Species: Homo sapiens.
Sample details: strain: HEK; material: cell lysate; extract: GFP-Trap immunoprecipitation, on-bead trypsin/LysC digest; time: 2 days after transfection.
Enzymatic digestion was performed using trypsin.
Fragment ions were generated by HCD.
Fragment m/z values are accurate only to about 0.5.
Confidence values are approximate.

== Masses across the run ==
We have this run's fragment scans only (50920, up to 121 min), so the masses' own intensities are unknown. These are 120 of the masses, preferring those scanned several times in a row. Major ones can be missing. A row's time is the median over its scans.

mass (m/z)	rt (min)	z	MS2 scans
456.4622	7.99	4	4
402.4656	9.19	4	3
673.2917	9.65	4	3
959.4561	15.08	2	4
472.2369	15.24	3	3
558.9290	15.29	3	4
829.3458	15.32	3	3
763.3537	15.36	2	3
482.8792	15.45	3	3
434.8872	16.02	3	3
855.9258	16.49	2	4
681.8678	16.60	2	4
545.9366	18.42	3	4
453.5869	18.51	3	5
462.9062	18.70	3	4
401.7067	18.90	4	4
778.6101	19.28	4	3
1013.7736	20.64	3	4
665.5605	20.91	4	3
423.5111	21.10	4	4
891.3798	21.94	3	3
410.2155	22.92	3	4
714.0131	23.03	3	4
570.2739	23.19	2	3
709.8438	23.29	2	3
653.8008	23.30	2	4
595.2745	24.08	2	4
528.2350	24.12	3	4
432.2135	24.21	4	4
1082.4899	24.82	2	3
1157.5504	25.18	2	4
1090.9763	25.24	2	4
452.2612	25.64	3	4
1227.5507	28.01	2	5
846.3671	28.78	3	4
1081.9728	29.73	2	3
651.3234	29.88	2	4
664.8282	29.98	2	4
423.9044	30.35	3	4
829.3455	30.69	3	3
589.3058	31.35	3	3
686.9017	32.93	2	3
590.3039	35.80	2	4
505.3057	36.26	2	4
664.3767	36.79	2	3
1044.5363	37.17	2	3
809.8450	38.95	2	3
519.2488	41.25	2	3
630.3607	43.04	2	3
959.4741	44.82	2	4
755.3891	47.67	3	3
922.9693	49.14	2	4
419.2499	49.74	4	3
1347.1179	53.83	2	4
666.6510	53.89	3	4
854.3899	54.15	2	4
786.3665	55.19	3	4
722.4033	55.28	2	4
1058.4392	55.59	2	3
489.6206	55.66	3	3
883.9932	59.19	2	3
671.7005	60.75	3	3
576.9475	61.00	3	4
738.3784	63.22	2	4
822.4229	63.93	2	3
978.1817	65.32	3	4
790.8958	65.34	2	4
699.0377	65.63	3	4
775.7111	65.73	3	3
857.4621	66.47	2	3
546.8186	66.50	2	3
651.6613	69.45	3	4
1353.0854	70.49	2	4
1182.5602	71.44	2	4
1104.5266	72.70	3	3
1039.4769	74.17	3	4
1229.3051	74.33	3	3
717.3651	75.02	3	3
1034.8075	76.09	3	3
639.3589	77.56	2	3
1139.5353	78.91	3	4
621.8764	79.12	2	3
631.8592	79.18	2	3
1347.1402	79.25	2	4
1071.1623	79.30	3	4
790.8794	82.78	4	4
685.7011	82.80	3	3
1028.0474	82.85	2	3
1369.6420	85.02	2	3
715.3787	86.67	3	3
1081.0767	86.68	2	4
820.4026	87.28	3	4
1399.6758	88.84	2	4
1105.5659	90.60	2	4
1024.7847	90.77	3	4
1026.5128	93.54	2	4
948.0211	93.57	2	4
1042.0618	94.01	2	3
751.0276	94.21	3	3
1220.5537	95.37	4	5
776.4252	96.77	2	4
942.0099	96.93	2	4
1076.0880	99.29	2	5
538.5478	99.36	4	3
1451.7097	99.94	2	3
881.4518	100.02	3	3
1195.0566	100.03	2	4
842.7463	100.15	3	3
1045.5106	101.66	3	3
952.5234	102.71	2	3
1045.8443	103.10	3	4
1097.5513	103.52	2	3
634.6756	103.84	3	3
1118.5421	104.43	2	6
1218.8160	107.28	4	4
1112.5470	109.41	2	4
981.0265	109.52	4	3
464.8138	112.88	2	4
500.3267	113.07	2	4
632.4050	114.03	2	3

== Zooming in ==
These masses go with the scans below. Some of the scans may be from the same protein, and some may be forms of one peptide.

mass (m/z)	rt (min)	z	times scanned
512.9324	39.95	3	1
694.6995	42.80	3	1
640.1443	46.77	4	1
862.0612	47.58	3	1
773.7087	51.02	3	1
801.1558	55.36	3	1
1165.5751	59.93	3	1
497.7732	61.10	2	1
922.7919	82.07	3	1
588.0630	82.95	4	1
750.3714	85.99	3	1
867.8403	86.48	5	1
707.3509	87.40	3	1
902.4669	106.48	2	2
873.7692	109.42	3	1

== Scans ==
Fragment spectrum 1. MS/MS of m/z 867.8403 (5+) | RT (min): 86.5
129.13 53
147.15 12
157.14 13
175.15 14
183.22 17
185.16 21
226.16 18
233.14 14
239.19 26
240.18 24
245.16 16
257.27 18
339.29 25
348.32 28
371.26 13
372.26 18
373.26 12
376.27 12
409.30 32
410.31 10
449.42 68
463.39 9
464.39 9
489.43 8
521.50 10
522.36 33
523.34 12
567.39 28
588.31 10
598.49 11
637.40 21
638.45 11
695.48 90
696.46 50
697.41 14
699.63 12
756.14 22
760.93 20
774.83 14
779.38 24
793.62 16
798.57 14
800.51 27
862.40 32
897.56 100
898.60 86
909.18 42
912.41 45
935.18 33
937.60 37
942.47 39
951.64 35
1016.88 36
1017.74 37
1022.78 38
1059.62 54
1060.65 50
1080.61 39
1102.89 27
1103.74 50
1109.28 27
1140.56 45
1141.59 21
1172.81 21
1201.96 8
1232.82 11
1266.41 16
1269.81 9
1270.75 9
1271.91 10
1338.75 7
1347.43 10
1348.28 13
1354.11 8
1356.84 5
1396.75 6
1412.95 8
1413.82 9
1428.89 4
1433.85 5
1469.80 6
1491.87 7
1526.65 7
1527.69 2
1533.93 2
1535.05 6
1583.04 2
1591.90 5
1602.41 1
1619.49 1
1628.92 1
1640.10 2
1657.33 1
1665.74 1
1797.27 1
Identified fragments: 175.15: y1 +R; 409.30: y3 +PH; 522.36: y4 +I; 637.40: y5 +D; 800.51: y6 +Y; 897.56: y7 +P; 449.42: y7++; 1469.80: y12; 1583.04: y13 +I; 1172.81: y20++; 1347.43: y23++ +YSV; 1412.95: y24++ +M; 942.47: y24+++; 1022.78: y26+++ +QI; 257.27: b2 +KQ; 129.13: b2++; 1059.62: b9; 1269.81: b11 +PL; 699.63: b12++ +Q; 756.14: b13++ +I; 1103.74: b19++; 1109.28: b29+++; 1271.91: b33+++; 239.19: b2-H2O; 410.31: y3 M+1; 523.34: y4 M+1; 638.45: y5 M+1
Best candidate: KQPFEDVTNPLQIMYSVSQGHRPVINEESLPYDIPHR via the M+1 peak
Probability correct: 0.85
Source protein: Receptor-interacting serine/threonine-protein kinase 2 (RIPK2, O43353)

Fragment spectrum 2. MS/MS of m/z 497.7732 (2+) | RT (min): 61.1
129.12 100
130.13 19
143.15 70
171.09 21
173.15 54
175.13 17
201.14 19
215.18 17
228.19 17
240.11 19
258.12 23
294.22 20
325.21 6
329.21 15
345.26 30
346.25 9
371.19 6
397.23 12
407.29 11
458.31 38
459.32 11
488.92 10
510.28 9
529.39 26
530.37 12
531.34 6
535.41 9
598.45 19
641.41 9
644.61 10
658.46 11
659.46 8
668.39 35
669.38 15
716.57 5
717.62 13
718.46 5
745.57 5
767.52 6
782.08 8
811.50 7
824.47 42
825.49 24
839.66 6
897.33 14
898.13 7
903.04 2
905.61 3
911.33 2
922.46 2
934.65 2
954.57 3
Identified fragments: 294.22: y2 +FK; 397.23: y3 +C; 510.28: y4 +L; 668.39: y6 +SA; 767.52: y7 +V; 824.47: y8 +G; 171.09: b2 +GL; 228.19: b3 +G; 598.45: b7; 129.12: y1-H2O; 143.15: a2; 488.92: parent-H2O++; 669.38: y6 M+1; 825.49: y8 M+1
Best candidate: GLGVSALCFK
Probability correct: 0.90
Source protein: tRNA (34-2'-O)-methyltransferase regulator WDR6 (WDR6, Q9NNW5)

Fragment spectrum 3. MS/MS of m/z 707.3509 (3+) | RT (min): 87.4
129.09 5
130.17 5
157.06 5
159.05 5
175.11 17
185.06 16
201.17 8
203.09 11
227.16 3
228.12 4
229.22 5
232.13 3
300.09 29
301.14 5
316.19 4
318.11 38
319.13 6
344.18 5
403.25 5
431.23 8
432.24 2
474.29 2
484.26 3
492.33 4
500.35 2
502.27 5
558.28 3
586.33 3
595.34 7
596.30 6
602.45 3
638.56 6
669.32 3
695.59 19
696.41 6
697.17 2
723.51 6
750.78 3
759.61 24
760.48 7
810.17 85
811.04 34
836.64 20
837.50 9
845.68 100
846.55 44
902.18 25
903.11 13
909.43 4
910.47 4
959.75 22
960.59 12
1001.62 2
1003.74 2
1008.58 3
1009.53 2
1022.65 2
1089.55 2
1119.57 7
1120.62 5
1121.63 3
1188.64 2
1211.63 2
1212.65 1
Identified fragments: 175.11: y1 +R; 232.13: y2 +G; 492.33: y4 +FL; 595.34: y5 +C; 723.51: y6 +Q; 909.43: y7 +W; 1022.65: y8 +L; 1119.57: y9 +P; 638.56: y10++ +R; 695.59: y11++ +N; 759.61: y12++ +Q; 810.17: y13++ +T; 845.68: y14++ +A; 902.18: y15++ +L; 959.75: y16++ +D; 203.09: b2 +DS; 318.11: b3 +D; 431.23: b4 +L; 502.27: b5 +A; 1001.62: b9; 1211.63: b11 +PL; 836.64: y14-H2O++; 185.06: b2-H2O; 300.09: b3-H2O; 484.26: b5-H2O; 403.25: a4; 159.05: W immonium; 432.24: b4 M+1; 1120.62: y9 M+1; 1212.65: b11 M+1
Best candidate: DSDLATQNRPLWQCFLGR
Probability correct: 0.90
Source protein: Sister chromatid cohesion protein PDS5 homolog A (PDS5A, Q29RF7)

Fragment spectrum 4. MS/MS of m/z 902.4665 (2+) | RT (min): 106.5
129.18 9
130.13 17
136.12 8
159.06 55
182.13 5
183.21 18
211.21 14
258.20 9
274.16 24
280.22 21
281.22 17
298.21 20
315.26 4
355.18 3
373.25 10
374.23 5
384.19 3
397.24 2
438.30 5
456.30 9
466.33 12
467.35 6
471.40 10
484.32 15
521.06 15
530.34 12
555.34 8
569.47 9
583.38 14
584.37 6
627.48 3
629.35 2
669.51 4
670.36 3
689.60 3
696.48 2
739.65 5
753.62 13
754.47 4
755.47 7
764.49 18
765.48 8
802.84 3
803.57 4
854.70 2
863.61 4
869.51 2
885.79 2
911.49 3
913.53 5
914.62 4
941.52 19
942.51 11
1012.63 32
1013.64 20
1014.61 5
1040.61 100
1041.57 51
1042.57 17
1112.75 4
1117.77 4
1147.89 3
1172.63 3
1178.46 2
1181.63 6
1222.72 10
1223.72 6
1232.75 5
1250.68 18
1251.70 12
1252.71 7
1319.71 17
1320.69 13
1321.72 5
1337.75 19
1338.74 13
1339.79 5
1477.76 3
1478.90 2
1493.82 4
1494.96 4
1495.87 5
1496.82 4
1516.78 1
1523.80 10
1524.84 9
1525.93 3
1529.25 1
Identified fragments: 182.13: y1 +Y; 281.22: y2 +V; 764.49: y6; 863.61: y7 +V; 530.34: b4; 627.48: b5 +P; 755.47: b6 +Q; 941.52: b7 +W; 471.40: b7++; 1040.61: b8 +V; 521.06: b8++; 569.47: b9++ +P; 1250.68: b10 +I; 1337.75: b11 +S; 1523.80: b12 +W; 1516.78: y12-H2O; 384.19: b3-NH3; 1232.75: b10-H2O; 1319.71: b11-H2O; 373.25: a3; 913.53: a7; 1012.63: a8; 1222.72: a10; 1495.87: a12; 136.12: Y immonium; 159.06: W immonium; 765.48: y6 M+1; 942.51: b7 M+1; 1041.57: b8 M+1; 1251.70: b10 M+1; 1338.74: b11 M+1; 1524.84: b12 M+1
Best candidate: LRMEPQWVPISWVY
Probability correct: 0.99
Source protein: Protein PALS2 (PALS2, Q9NZW5)

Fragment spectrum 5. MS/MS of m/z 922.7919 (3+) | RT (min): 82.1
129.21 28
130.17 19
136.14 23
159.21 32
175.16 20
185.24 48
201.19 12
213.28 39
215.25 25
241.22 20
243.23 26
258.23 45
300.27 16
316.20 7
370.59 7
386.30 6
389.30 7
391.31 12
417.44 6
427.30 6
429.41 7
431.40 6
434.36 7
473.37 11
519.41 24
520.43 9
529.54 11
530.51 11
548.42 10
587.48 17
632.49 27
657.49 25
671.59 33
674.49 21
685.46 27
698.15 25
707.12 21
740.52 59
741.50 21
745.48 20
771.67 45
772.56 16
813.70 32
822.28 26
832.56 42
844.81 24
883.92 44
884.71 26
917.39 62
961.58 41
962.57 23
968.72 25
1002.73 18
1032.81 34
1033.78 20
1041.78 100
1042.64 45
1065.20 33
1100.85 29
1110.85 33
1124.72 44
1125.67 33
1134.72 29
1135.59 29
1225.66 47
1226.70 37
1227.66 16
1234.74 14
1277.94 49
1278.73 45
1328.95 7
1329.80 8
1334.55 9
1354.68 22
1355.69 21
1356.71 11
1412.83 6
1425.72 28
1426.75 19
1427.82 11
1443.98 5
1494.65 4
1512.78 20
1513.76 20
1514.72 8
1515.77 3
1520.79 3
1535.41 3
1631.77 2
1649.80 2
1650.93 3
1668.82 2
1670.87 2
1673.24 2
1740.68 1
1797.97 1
Identified fragments: 175.16: y1 +R; 391.31: y3 +CL; 519.41: y4 +Q; 632.49: y5 +L; 745.48: y6 +L; 832.56: y7 +S; 961.58: y8 +E; 1225.66: y10 +TY; 1354.68: y11 +E; 1425.72: y12 +A; 1512.78: y13 +S; 1649.80: y14 +H; 1041.78: y18++; 740.52: y19+++ +H; 1277.94: y22++ +SFT; 1334.55: y23++ +L; 213.28: b2 +VL; 300.27: b3 +S; 548.42: b5 +FT; 685.46: b6 +H; 671.59: b12++; 1412.83: b13 +A; 707.12: b13++; 771.67: b14++ +E; 822.28: b15++ +T; 429.41: b4-H2O; 698.15: b13-H2O++; 1002.73: b18-H2O++; 185.24: a2; 657.49: a6; 1124.72: y9 or b20++; 136.14: Y immonium; 962.57: y8 M+1; 1226.70: y10 M+1; 1355.69: y11 M+1; 1426.75: y12 M+1; 1513.76: y13 M+1; 1650.93: y14 M+1
Best candidate: VLSFTHPTSFHSAETYESLLQCLR
Probability correct: 0.90
Source protein: Sister chromatid cohesion protein PDS5 homolog A (PDS5A, Q29RF7)

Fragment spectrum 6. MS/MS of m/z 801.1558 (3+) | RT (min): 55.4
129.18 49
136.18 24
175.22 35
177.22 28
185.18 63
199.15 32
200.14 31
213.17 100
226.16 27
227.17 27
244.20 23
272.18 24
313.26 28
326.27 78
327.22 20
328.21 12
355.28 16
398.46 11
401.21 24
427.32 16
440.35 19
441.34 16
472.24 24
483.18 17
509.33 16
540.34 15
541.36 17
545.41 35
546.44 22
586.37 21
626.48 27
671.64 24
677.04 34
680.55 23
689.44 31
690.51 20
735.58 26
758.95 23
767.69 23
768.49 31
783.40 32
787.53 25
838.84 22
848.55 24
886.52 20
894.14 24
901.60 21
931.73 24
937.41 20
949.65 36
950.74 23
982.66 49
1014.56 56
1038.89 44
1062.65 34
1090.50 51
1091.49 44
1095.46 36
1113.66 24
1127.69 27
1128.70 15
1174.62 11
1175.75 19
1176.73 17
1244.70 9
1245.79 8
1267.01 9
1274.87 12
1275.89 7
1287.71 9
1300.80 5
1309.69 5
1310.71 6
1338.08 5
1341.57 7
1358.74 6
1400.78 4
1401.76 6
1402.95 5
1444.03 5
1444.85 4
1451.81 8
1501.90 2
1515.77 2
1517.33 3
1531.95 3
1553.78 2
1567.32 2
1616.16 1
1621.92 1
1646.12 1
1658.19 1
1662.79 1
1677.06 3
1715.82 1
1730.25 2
Identified fragments: 177.22: y2 +TG; 545.41: y6; 787.53: y8 +NK; 886.52: y9 +V; 1014.56: y11 +GA; 1127.69: y12 +L; 1451.81: y16; 1677.06: y18 +PK; 838.84: y18++; 931.73: y20++ +GK; 1038.89: y22++ +LT; 1095.46: y23++ +L; 768.49: y24+++ +L; 213.17: b2 +VL; 326.27: b3 +L; 540.34: b5 +LT; 1175.75: b12; 1274.87: b13 +V; 758.95: b16++ +LGA; 1113.66: b23++; 894.14: y19-H2O++; 185.18: a2; 1128.70: y12 M+1; 1176.73: b12 M+1; 1275.89: b13 M+1
Best candidate: VLLLTGKPKPAGVLGAVNKPLSATG
Probability correct: 0.99
Source protein: Sister chromatid cohesion protein PDS5 homolog A (PDS5A, Q29RF7)

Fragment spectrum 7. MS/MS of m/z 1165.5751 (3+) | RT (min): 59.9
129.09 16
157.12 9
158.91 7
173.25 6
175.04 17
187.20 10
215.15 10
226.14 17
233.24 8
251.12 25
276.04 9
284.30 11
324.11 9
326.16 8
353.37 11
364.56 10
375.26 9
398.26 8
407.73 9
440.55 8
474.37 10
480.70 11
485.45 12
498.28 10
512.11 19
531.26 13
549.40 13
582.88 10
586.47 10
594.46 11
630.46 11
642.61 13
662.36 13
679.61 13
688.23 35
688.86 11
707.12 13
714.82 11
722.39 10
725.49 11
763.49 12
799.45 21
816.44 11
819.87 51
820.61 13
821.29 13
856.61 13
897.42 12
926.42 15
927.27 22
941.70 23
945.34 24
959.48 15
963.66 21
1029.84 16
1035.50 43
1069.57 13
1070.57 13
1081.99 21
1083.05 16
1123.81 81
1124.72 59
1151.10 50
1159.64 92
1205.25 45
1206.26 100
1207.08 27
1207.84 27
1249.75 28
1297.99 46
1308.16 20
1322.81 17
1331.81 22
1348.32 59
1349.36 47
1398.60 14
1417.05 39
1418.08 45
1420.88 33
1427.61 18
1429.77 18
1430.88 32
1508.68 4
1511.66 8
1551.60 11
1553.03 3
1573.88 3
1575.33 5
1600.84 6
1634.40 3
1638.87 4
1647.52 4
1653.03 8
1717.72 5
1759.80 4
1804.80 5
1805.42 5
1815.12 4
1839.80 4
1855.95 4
Identified fragments: 175.04: y1 +R; 512.11: y9++; 1123.81: y10 +T; 688.23: y13++ +PGP; 1638.87: y15 +TY; 941.70: y17++ +QD; 1081.99: y20++ +PSP; 1297.99: y24++; 1348.32: y25++ +T; 1417.05: y26++ +H; 1035.50: y29+++ +SAL; 276.04: b3 +TSS; 549.40: b6 +DSA; 662.36: b7 +L; 799.45: b8 +H; 1331.81: b13; 1855.95: b18; 1600.84: y30-H2O++; 531.26: b6-H2O; 1159.64: parent-H2O+++; 1124.72: y10 M+1
Best candidate: TSSDSALHTSVMNPSPQDTYPGPTPPSILPSRR via the M+1 peak
Probability correct: 0.90
Source protein: CREB-regulated transcription coactivator 2 (CRTC2, Q53ET0)

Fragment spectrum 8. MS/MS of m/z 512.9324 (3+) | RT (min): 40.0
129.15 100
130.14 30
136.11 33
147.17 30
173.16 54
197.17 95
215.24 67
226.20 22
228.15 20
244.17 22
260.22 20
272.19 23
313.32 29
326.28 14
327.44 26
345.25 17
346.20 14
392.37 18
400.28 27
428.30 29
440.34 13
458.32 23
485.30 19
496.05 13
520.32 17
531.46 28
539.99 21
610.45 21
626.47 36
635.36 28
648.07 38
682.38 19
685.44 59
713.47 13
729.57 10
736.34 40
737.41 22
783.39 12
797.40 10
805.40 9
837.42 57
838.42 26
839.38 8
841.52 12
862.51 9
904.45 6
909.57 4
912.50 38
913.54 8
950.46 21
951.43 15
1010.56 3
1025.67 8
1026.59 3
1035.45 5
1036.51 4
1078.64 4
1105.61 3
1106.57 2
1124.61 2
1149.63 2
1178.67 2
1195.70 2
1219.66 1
Identified fragments: 147.17: y1 +K; 260.22: y2 +I; 520.32: y4 +EM; 635.36: y5 +D; 736.34: y6 +T; 837.42: y7 +T; 950.46: y8 +I; 1078.64: y9 +K; 539.99: y9++; 648.07: y11++ +TD; 129.15: y1-H2O; 326.28: b3-H2O; 682.38: b6-H2O; 783.39: b7-H2O; 392.37: b7-H2O++; 215.24: a2; 737.41: y6 M+1; 838.42: y7 M+1; 951.43: y8 M+1
Best candidate: EITDKITTDEMIK
Probability correct: 0.99
Source protein: Sister chromatid cohesion protein PDS5 homolog A (PDS5A, Q29RF7)

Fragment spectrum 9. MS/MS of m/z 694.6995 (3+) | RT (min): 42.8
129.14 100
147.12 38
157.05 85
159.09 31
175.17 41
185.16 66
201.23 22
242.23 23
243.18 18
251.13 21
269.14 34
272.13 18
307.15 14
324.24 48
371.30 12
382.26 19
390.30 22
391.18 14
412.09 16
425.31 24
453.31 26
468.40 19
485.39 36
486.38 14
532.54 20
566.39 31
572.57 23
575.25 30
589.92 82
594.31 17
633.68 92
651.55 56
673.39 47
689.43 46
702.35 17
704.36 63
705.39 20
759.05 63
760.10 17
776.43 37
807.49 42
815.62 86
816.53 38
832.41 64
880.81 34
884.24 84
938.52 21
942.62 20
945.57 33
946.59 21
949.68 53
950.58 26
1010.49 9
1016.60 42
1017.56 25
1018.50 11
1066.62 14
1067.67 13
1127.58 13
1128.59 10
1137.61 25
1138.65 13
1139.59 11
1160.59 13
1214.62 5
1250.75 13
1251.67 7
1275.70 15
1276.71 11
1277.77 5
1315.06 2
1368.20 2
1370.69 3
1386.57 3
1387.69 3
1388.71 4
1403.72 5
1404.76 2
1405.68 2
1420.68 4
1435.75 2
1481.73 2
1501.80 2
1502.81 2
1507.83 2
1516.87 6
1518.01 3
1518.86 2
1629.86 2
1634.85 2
Identified fragments: 147.12: y1 +K; 390.30: y4 +GGE; 575.25: y6 +GQ; 704.36: y7 +E; 832.41: y8 +K; 945.57: y9 +L; 1016.60: y10 +A; 382.26: y11+++ +Q; 1275.70: y12 +M; 1403.72: y13 +Q; 702.35: y13++; 1516.87: y14 +L; 759.05: y14++; 1629.86: y15 +L; 815.62: y15++; 884.24: y16++ +H; 589.92: y16+++; 949.68: y17++ +M; 633.68: y17+++; 185.16: b2 +AI; 453.31: b4 +MH; 566.39: b5 +L; 807.49: b7 +LQ; 938.52: b8 +M; 1066.62: b9 +Q; 1137.61: b10 +A; 1250.75: b11 +L; 1507.83: b13 +KE; 129.14: y1-H2O; 1127.58: y11-NH3; 157.05: a2; 425.31: a4; 705.39: y7 M+1; 946.59: y9 M+1; 1017.56: y10 M+1; 1128.59: y11-NH3 M+1; 1138.65: b10 M+1; 1251.67: b11 M+1; 1276.71: y12 M+1; 1404.76: y13 M+1; 1518.01: y14 M+1
Best candidate: AIMHLLQMQALKEGQGGEK
Probability correct: 0.99
Source protein: Focadhesin (FOCAD, Q5VW36)

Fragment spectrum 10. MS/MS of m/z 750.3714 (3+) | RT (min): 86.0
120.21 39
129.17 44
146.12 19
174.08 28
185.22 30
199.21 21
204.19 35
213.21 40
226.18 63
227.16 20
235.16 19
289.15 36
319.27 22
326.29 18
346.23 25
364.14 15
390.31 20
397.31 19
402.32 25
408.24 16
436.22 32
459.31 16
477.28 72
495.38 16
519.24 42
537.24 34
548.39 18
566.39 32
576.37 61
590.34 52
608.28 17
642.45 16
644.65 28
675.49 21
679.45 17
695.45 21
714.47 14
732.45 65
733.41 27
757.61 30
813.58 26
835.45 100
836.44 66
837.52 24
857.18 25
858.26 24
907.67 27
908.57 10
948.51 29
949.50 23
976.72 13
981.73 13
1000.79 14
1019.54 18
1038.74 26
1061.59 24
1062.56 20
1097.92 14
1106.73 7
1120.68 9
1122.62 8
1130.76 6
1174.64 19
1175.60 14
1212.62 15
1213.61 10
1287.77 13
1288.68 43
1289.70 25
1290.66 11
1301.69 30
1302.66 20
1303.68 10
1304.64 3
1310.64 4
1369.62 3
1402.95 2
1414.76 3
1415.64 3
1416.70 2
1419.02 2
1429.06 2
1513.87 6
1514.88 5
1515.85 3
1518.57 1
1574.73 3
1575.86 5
Identified fragments: 204.19: y2 +GK; 319.27: y3 +D; 390.31: y4 +A; 477.28: y5 +S; 576.37: y6 +V; 675.49: y7 +V; 732.45: y8 +G; 835.45: y9 +C; 948.51: y10 +L; 1019.54: y11 +A; 1120.68: y12 +T; 1288.68: y14 +PA; 1513.87: y16 +PK; 757.61: y16++; 548.39: y17+++ +Q; 857.18: y18++ +A; 907.67: y19++ +T; 1038.74: y21++ +DF; 174.08: b1 +[+42.0106]-M; 289.15: b2 +D; 436.22: b3 +F; 537.24: b4 +T; 608.28: b5 +A; 1301.69: b12; 1414.76: b13 +L; 1574.73: b15 +CG; 129.17: y1-H2O; 459.31: y5-H2O; 714.47: y8-H2O; 1174.64: y13-NH3; 519.24: b4-H2O; 590.34: b5-H2O; 1212.62: b11-H2O; 642.45: b12-H2O++; 146.12: a1; 408.24: a3; 120.21: F immonium; 733.41: y8 M+1; 836.44: y9 M+1; 1175.60: y13-NH3 M+1; 1213.61: b11-H2O M+1; 1289.70: y14 M+1; 1302.66: b12 M+1; 1415.64: b13 M+1; 1514.88: y16 M+1
Best candidate: [+42.0106]-MDFTAQPKPATALCGVVSADGK
Probability correct: 0.90
Source protein: Sister chromatid cohesion protein PDS5 homolog A (PDS5A, Q29RF7)

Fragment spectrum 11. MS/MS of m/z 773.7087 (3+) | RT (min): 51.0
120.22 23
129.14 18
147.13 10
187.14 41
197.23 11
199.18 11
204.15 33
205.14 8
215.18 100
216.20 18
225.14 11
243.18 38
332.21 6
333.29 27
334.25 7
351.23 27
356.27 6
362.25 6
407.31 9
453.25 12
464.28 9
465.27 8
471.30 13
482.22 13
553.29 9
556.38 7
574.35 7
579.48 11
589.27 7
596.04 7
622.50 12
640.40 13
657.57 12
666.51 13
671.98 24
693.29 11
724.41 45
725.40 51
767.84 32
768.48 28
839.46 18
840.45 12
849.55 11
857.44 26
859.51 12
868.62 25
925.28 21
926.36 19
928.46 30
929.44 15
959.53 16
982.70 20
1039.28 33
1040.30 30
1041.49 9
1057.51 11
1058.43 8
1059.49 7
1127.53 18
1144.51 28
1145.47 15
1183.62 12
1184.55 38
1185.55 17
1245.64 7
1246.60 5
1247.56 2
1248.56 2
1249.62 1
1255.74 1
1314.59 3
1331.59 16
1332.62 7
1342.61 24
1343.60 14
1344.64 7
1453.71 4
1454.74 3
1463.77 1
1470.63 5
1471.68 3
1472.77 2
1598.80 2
Identified fragments: 147.13: y1 +K; 204.15: y2 +G; 351.23: y3 +F; 482.22: y4 +M; 553.29: y5 +A; 640.40: y6 +S; 857.44: y8 +NC; 928.46: y9 +A; 1057.51: y10 +E; 1144.51: y11 +S; 1342.61: y13 +PT; 671.98: y13++; 1470.63: y14 +Q; 1598.80: y15 +K; 868.62: y16++ +H; 925.28: y17++ +L; 982.70: y18++ +D; 1039.28: y19++ +L; 243.18: b2 +EL; 356.27: b3 +L; 471.30: b4 +D; 849.55: b7 +LHK; 129.14: y1-H2O; 187.14: y2-NH3; 333.29: y3-H2O; 464.28: y4-H2O; 839.46: y8-H2O; 1127.53: y11-NH3; 1453.71: y14-NH3; 859.51: y16-H2O++; 225.14: b2-H2O; 453.25: b4-H2O; 959.53: b8-H2O; 215.18: a2; 556.38: a5; 579.48: b10-H2O++ or y16+++; 767.84: parent-H2O+++; 120.22: F immonium; 929.44: y9 M+1; 1145.47: y11 M+1; 1343.60: y13 M+1; 1454.74: y14-NH3 M+1; 1471.68: y14 M+1
Best candidate: ELLDLHKQPTSEANCSAMFGK
Probability correct: 0.90
Source protein: Sister chromatid cohesion protein PDS5 homolog A (PDS5A, Q29RF7)

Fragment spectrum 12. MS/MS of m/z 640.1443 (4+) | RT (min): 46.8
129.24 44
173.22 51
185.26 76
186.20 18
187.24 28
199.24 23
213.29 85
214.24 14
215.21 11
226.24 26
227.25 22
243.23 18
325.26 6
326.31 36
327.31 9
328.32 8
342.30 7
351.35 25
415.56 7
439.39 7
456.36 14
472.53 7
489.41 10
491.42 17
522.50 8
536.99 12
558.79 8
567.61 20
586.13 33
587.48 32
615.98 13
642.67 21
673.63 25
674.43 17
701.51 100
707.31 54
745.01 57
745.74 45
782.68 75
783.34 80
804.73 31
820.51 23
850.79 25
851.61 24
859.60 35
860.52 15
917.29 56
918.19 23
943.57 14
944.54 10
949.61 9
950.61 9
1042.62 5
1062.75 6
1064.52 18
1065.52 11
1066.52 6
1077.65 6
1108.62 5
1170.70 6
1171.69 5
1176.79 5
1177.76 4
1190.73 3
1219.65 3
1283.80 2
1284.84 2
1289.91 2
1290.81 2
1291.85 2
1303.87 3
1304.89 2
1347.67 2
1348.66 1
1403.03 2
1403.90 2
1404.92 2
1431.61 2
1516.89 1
Against scan 6, this peptide measures about 156.10 Da heavier. Shared peaks include that scan's b2 and b3. Moved by the same mass: that scan's y6 to 701.51 (y7 here), y8 to 943.57 (y9 here), y9 to 1042.62 (y10 here), y11 to 1170.70 (y12 here), y12 to 1283.80 (y13 here).
Identified fragments: 491.42: y5; 701.51: y7 +PL; 351.35: y7++; 415.56: y8++ +K; 943.57: y9 +N; 472.53: y9++; 1042.62: y10 +V; 1170.70: y12 +GA; 586.13: y12++; 1283.80: y13 +L; 642.67: y13++; 804.73: y17++; 536.99: y17+++; 917.29: y19++ +PK; 673.63: y21+++ +GK; 707.31: y22+++ +T; 745.01: y23+++ +L; 782.68: y24+++ +L; 820.51: y25+++ +L; 213.29: b2 +VL; 326.31: b3 +L; 439.39: b4 +L; 1077.65: b22++; 859.60: y18-H2O++; 522.50: b5-H2O; 185.26: a2; 944.54: y9 M+1; 1171.69: y12 M+1; 1284.84: y13 M+1
Best candidate: VLLLTGKPKPAGVLGAVNKPLSATGR
Probability correct: 0.99
Source protein: Sister chromatid cohesion protein PDS5 homolog A (PDS5A, Q29RF7)

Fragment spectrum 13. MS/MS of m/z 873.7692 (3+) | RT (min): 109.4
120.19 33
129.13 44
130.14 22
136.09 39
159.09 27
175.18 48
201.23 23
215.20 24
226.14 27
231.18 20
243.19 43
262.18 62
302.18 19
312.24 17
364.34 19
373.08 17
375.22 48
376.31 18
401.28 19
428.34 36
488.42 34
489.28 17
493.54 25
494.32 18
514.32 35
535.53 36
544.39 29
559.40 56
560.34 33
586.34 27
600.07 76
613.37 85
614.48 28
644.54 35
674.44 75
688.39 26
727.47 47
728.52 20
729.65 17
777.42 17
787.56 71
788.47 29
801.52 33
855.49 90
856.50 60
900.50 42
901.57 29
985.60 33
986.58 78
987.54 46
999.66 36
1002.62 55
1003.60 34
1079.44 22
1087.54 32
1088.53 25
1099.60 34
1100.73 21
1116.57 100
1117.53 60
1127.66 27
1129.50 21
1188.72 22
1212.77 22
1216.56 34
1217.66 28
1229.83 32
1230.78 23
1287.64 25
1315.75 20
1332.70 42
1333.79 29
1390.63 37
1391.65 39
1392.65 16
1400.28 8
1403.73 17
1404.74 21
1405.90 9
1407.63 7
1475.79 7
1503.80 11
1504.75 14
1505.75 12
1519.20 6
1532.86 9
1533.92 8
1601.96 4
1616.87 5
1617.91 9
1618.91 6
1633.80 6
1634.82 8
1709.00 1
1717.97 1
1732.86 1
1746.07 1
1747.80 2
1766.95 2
Identified fragments: 175.18: y1 +R; 262.18: y2 +S; 375.22: y3 +L; 488.42: y4 +L; 559.40: y5 +A; 674.44: y6 +D; 787.56: y7 +L; 1002.62: y9 +QS; 1116.57: y10 +N; 1229.83: y11 +L; 1332.70: y12 +C; 1403.73: y13 +A; 1532.86: y14 +E; 1633.80: y15 +T; 401.28: b3 +RED; 201.23: b3++; 514.32: b4 +I; 613.37: b5 +V; 727.47: b6 +N; 364.34: b6++; 855.49: b7 +Q; 428.34: b7++; 986.58: b8 +M; 1087.54: b9 +T; 544.39: b9++; 1216.56: b10 +E; 1287.64: b11 +A; 644.54: b11++; 1390.63: b12 +C; 1503.80: b13 +L; 1617.91: b14 +N; 985.60: y9-NH3; 1315.75: y12-NH3; 1616.87: y15-NH3; 1747.80: y16-NH3; 129.13: a1; 1475.79: a13; 614.48: b5 M+1; 728.52: b6 M+1; 788.47: y7 M+1; 856.50: b7 M+1; 987.54: b8 M+1; 1003.60: y9 M+1; 1088.53: b9 M+1; 1117.53: y10 M+1; 1217.66: b10 M+1; 1230.78: y11 M+1; 1333.79: y12 M+1; 1391.65: b12 M+1; 1533.92: y14 M+1; 1618.91: b14 M+1
Best candidate: REDIVNQMTEACLNQSLDALLSR
Probability correct: 0.90
Source protein: Receptor-interacting serine/threonine-protein kinase 2 (RIPK2, O43353)

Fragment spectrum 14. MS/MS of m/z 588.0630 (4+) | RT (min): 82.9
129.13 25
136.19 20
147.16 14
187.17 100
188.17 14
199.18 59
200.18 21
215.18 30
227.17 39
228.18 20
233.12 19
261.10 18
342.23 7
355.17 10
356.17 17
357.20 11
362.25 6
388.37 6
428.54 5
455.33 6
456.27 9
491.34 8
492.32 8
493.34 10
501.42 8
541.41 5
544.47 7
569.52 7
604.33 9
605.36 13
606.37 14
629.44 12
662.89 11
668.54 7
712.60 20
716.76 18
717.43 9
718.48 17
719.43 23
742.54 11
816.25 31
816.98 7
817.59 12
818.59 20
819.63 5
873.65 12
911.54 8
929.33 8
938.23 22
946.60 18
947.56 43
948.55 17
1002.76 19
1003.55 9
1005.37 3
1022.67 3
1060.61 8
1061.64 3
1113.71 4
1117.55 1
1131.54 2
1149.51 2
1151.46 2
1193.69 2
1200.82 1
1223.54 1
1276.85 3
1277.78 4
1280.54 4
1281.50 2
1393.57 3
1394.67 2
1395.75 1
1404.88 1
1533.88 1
Identified fragments: 147.16: y1 +K; 388.37: y3 +IK; 501.42: y4 +L; 629.44: y5 +Q; 742.54: y6 +L; 428.54: y7++ +L; 1113.71: y9 +EE; 1276.85: y10 +Y; 1404.88: y11 +K; 1533.88: y12 +E; 544.47: y13+++ +P; 873.65: y14++ +D; 938.23: y15++ +E; 1002.76: y16++ +E; 712.60: y17+++ +M; 215.18: b2 +TL; 604.33: b5 +MEE; 719.43: b6 +D; 129.13: y1-H2O; 187.17: a2; 816.25: y13++ or b7; 136.19: Y immonium
Best candidate: TLMEEDPEKYEELLQLIKK
Probability correct: 0.99
Source protein: NADPH-dependent 3-demethoxyubiquinone 3-hydroxylase, mitochondrial (COQ7, Q99807)

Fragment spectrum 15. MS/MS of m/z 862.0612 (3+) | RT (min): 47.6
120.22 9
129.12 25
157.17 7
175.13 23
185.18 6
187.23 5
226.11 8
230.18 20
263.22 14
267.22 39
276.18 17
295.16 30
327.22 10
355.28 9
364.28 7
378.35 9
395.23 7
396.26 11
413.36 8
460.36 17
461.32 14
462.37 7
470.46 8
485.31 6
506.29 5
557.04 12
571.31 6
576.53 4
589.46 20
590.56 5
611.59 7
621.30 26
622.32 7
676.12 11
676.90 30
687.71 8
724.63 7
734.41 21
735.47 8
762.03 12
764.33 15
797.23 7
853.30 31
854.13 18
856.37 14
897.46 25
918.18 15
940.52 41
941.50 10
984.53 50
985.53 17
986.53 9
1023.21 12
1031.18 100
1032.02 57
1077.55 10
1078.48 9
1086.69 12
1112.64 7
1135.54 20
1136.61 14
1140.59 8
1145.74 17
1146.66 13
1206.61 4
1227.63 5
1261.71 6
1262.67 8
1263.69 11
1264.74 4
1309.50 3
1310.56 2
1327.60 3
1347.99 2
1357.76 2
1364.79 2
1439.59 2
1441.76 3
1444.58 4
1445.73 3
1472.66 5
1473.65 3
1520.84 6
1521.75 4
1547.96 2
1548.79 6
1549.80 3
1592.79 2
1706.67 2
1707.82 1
Identified fragments: 175.13: y1 +R; 276.18: y2 +T; 734.41: y6; 897.46: y7 +Y; 984.53: y8 +S; 1112.64: y9 +K; 557.04: y9++; 1227.63: y10 +D; 1444.58: y12 +CN; 1706.67: y14 +DF; 918.18: y15++ +K; 1031.18: y17++ +PE; 687.71: y17+++; 1145.74: y19++ +TQ; 295.16: b2 +FF; 396.26: b3 +T; 1140.59: b9; 1472.66: b12 +CND; 157.17: y1-H2O; 506.29: b4-H2O; 267.22: a2; 621.30: y5 or b5; 856.37: parent-H2O+++; 735.47: y6 M+1; 985.53: y8 M+1; 1445.73: y12 M+1; 1473.65: b12 M+1; 1707.82: y14 M+1
Best candidate: FFTQPEKDFCNDKSYISEETR
Probability correct: 0.90
Source protein: Sister chromatid cohesion protein PDS5 homolog A (PDS5A, Q29RF7)

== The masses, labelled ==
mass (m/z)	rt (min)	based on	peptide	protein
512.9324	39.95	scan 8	EITDKITTDEMIK	PDS5A
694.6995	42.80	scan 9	AIMHLLQMQALKEGQGGEK	FOCAD
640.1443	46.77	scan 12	VLLLTGKPKPAGVLGAVNKPLSATGR	PDS5A
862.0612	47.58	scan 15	FFTQPEKDFCNDKSYISEETR	PDS5A
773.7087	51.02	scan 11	ELLDLHKQPTSEANCSAMFGK	PDS5A
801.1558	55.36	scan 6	VLLLTGKPKPAGVLGAVNKPLSATG	PDS5A
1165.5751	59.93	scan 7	TSSDSALHTSVMNPSPQDTYPGPTPPSILPSRR via the M+1 peak	CRTC2
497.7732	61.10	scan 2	GLGVSALCFK	WDR6
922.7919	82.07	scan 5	VLSFTHPTSFHSAETYESLLQCLR	PDS5A
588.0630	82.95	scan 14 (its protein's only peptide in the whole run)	TLMEEDPEKYEELLQLIKK	COQ7 (rests on one peptide)
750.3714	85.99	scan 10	[+42.0106]-MDFTAQPKPATALCGVVSADGK	PDS5A
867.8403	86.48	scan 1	KQPFEDVTNPLQIMYSVSQGHRPVINEESLPYDIPHR via the M+1 peak	RIPK2
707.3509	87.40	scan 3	DSDLATQNRPLWQCFLGR	PDS5A
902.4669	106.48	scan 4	LRMEPQWVPISWVY	PALS2
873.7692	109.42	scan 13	REDIVNQMTEACLNQSLDALLSR	RIPK2

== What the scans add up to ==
- Scans 1 and 13: 2 peptides of Receptor-interacting serine/threonine-protein kinase 2 (RIPK2, O43353). These scans cover residues 226-262 and 444-466 of its 540 residues.
- Scans 3, 5, 6, 8, 10, 11, 12 and 15: 8 peptides of Sister chromatid cohesion protein PDS5 homolog A (PDS5A, Q29RF7). These scans cover residues 1-22, 31-43, 314-331, 518-538, 665-688 and 1107-1153 of its 1337 residues.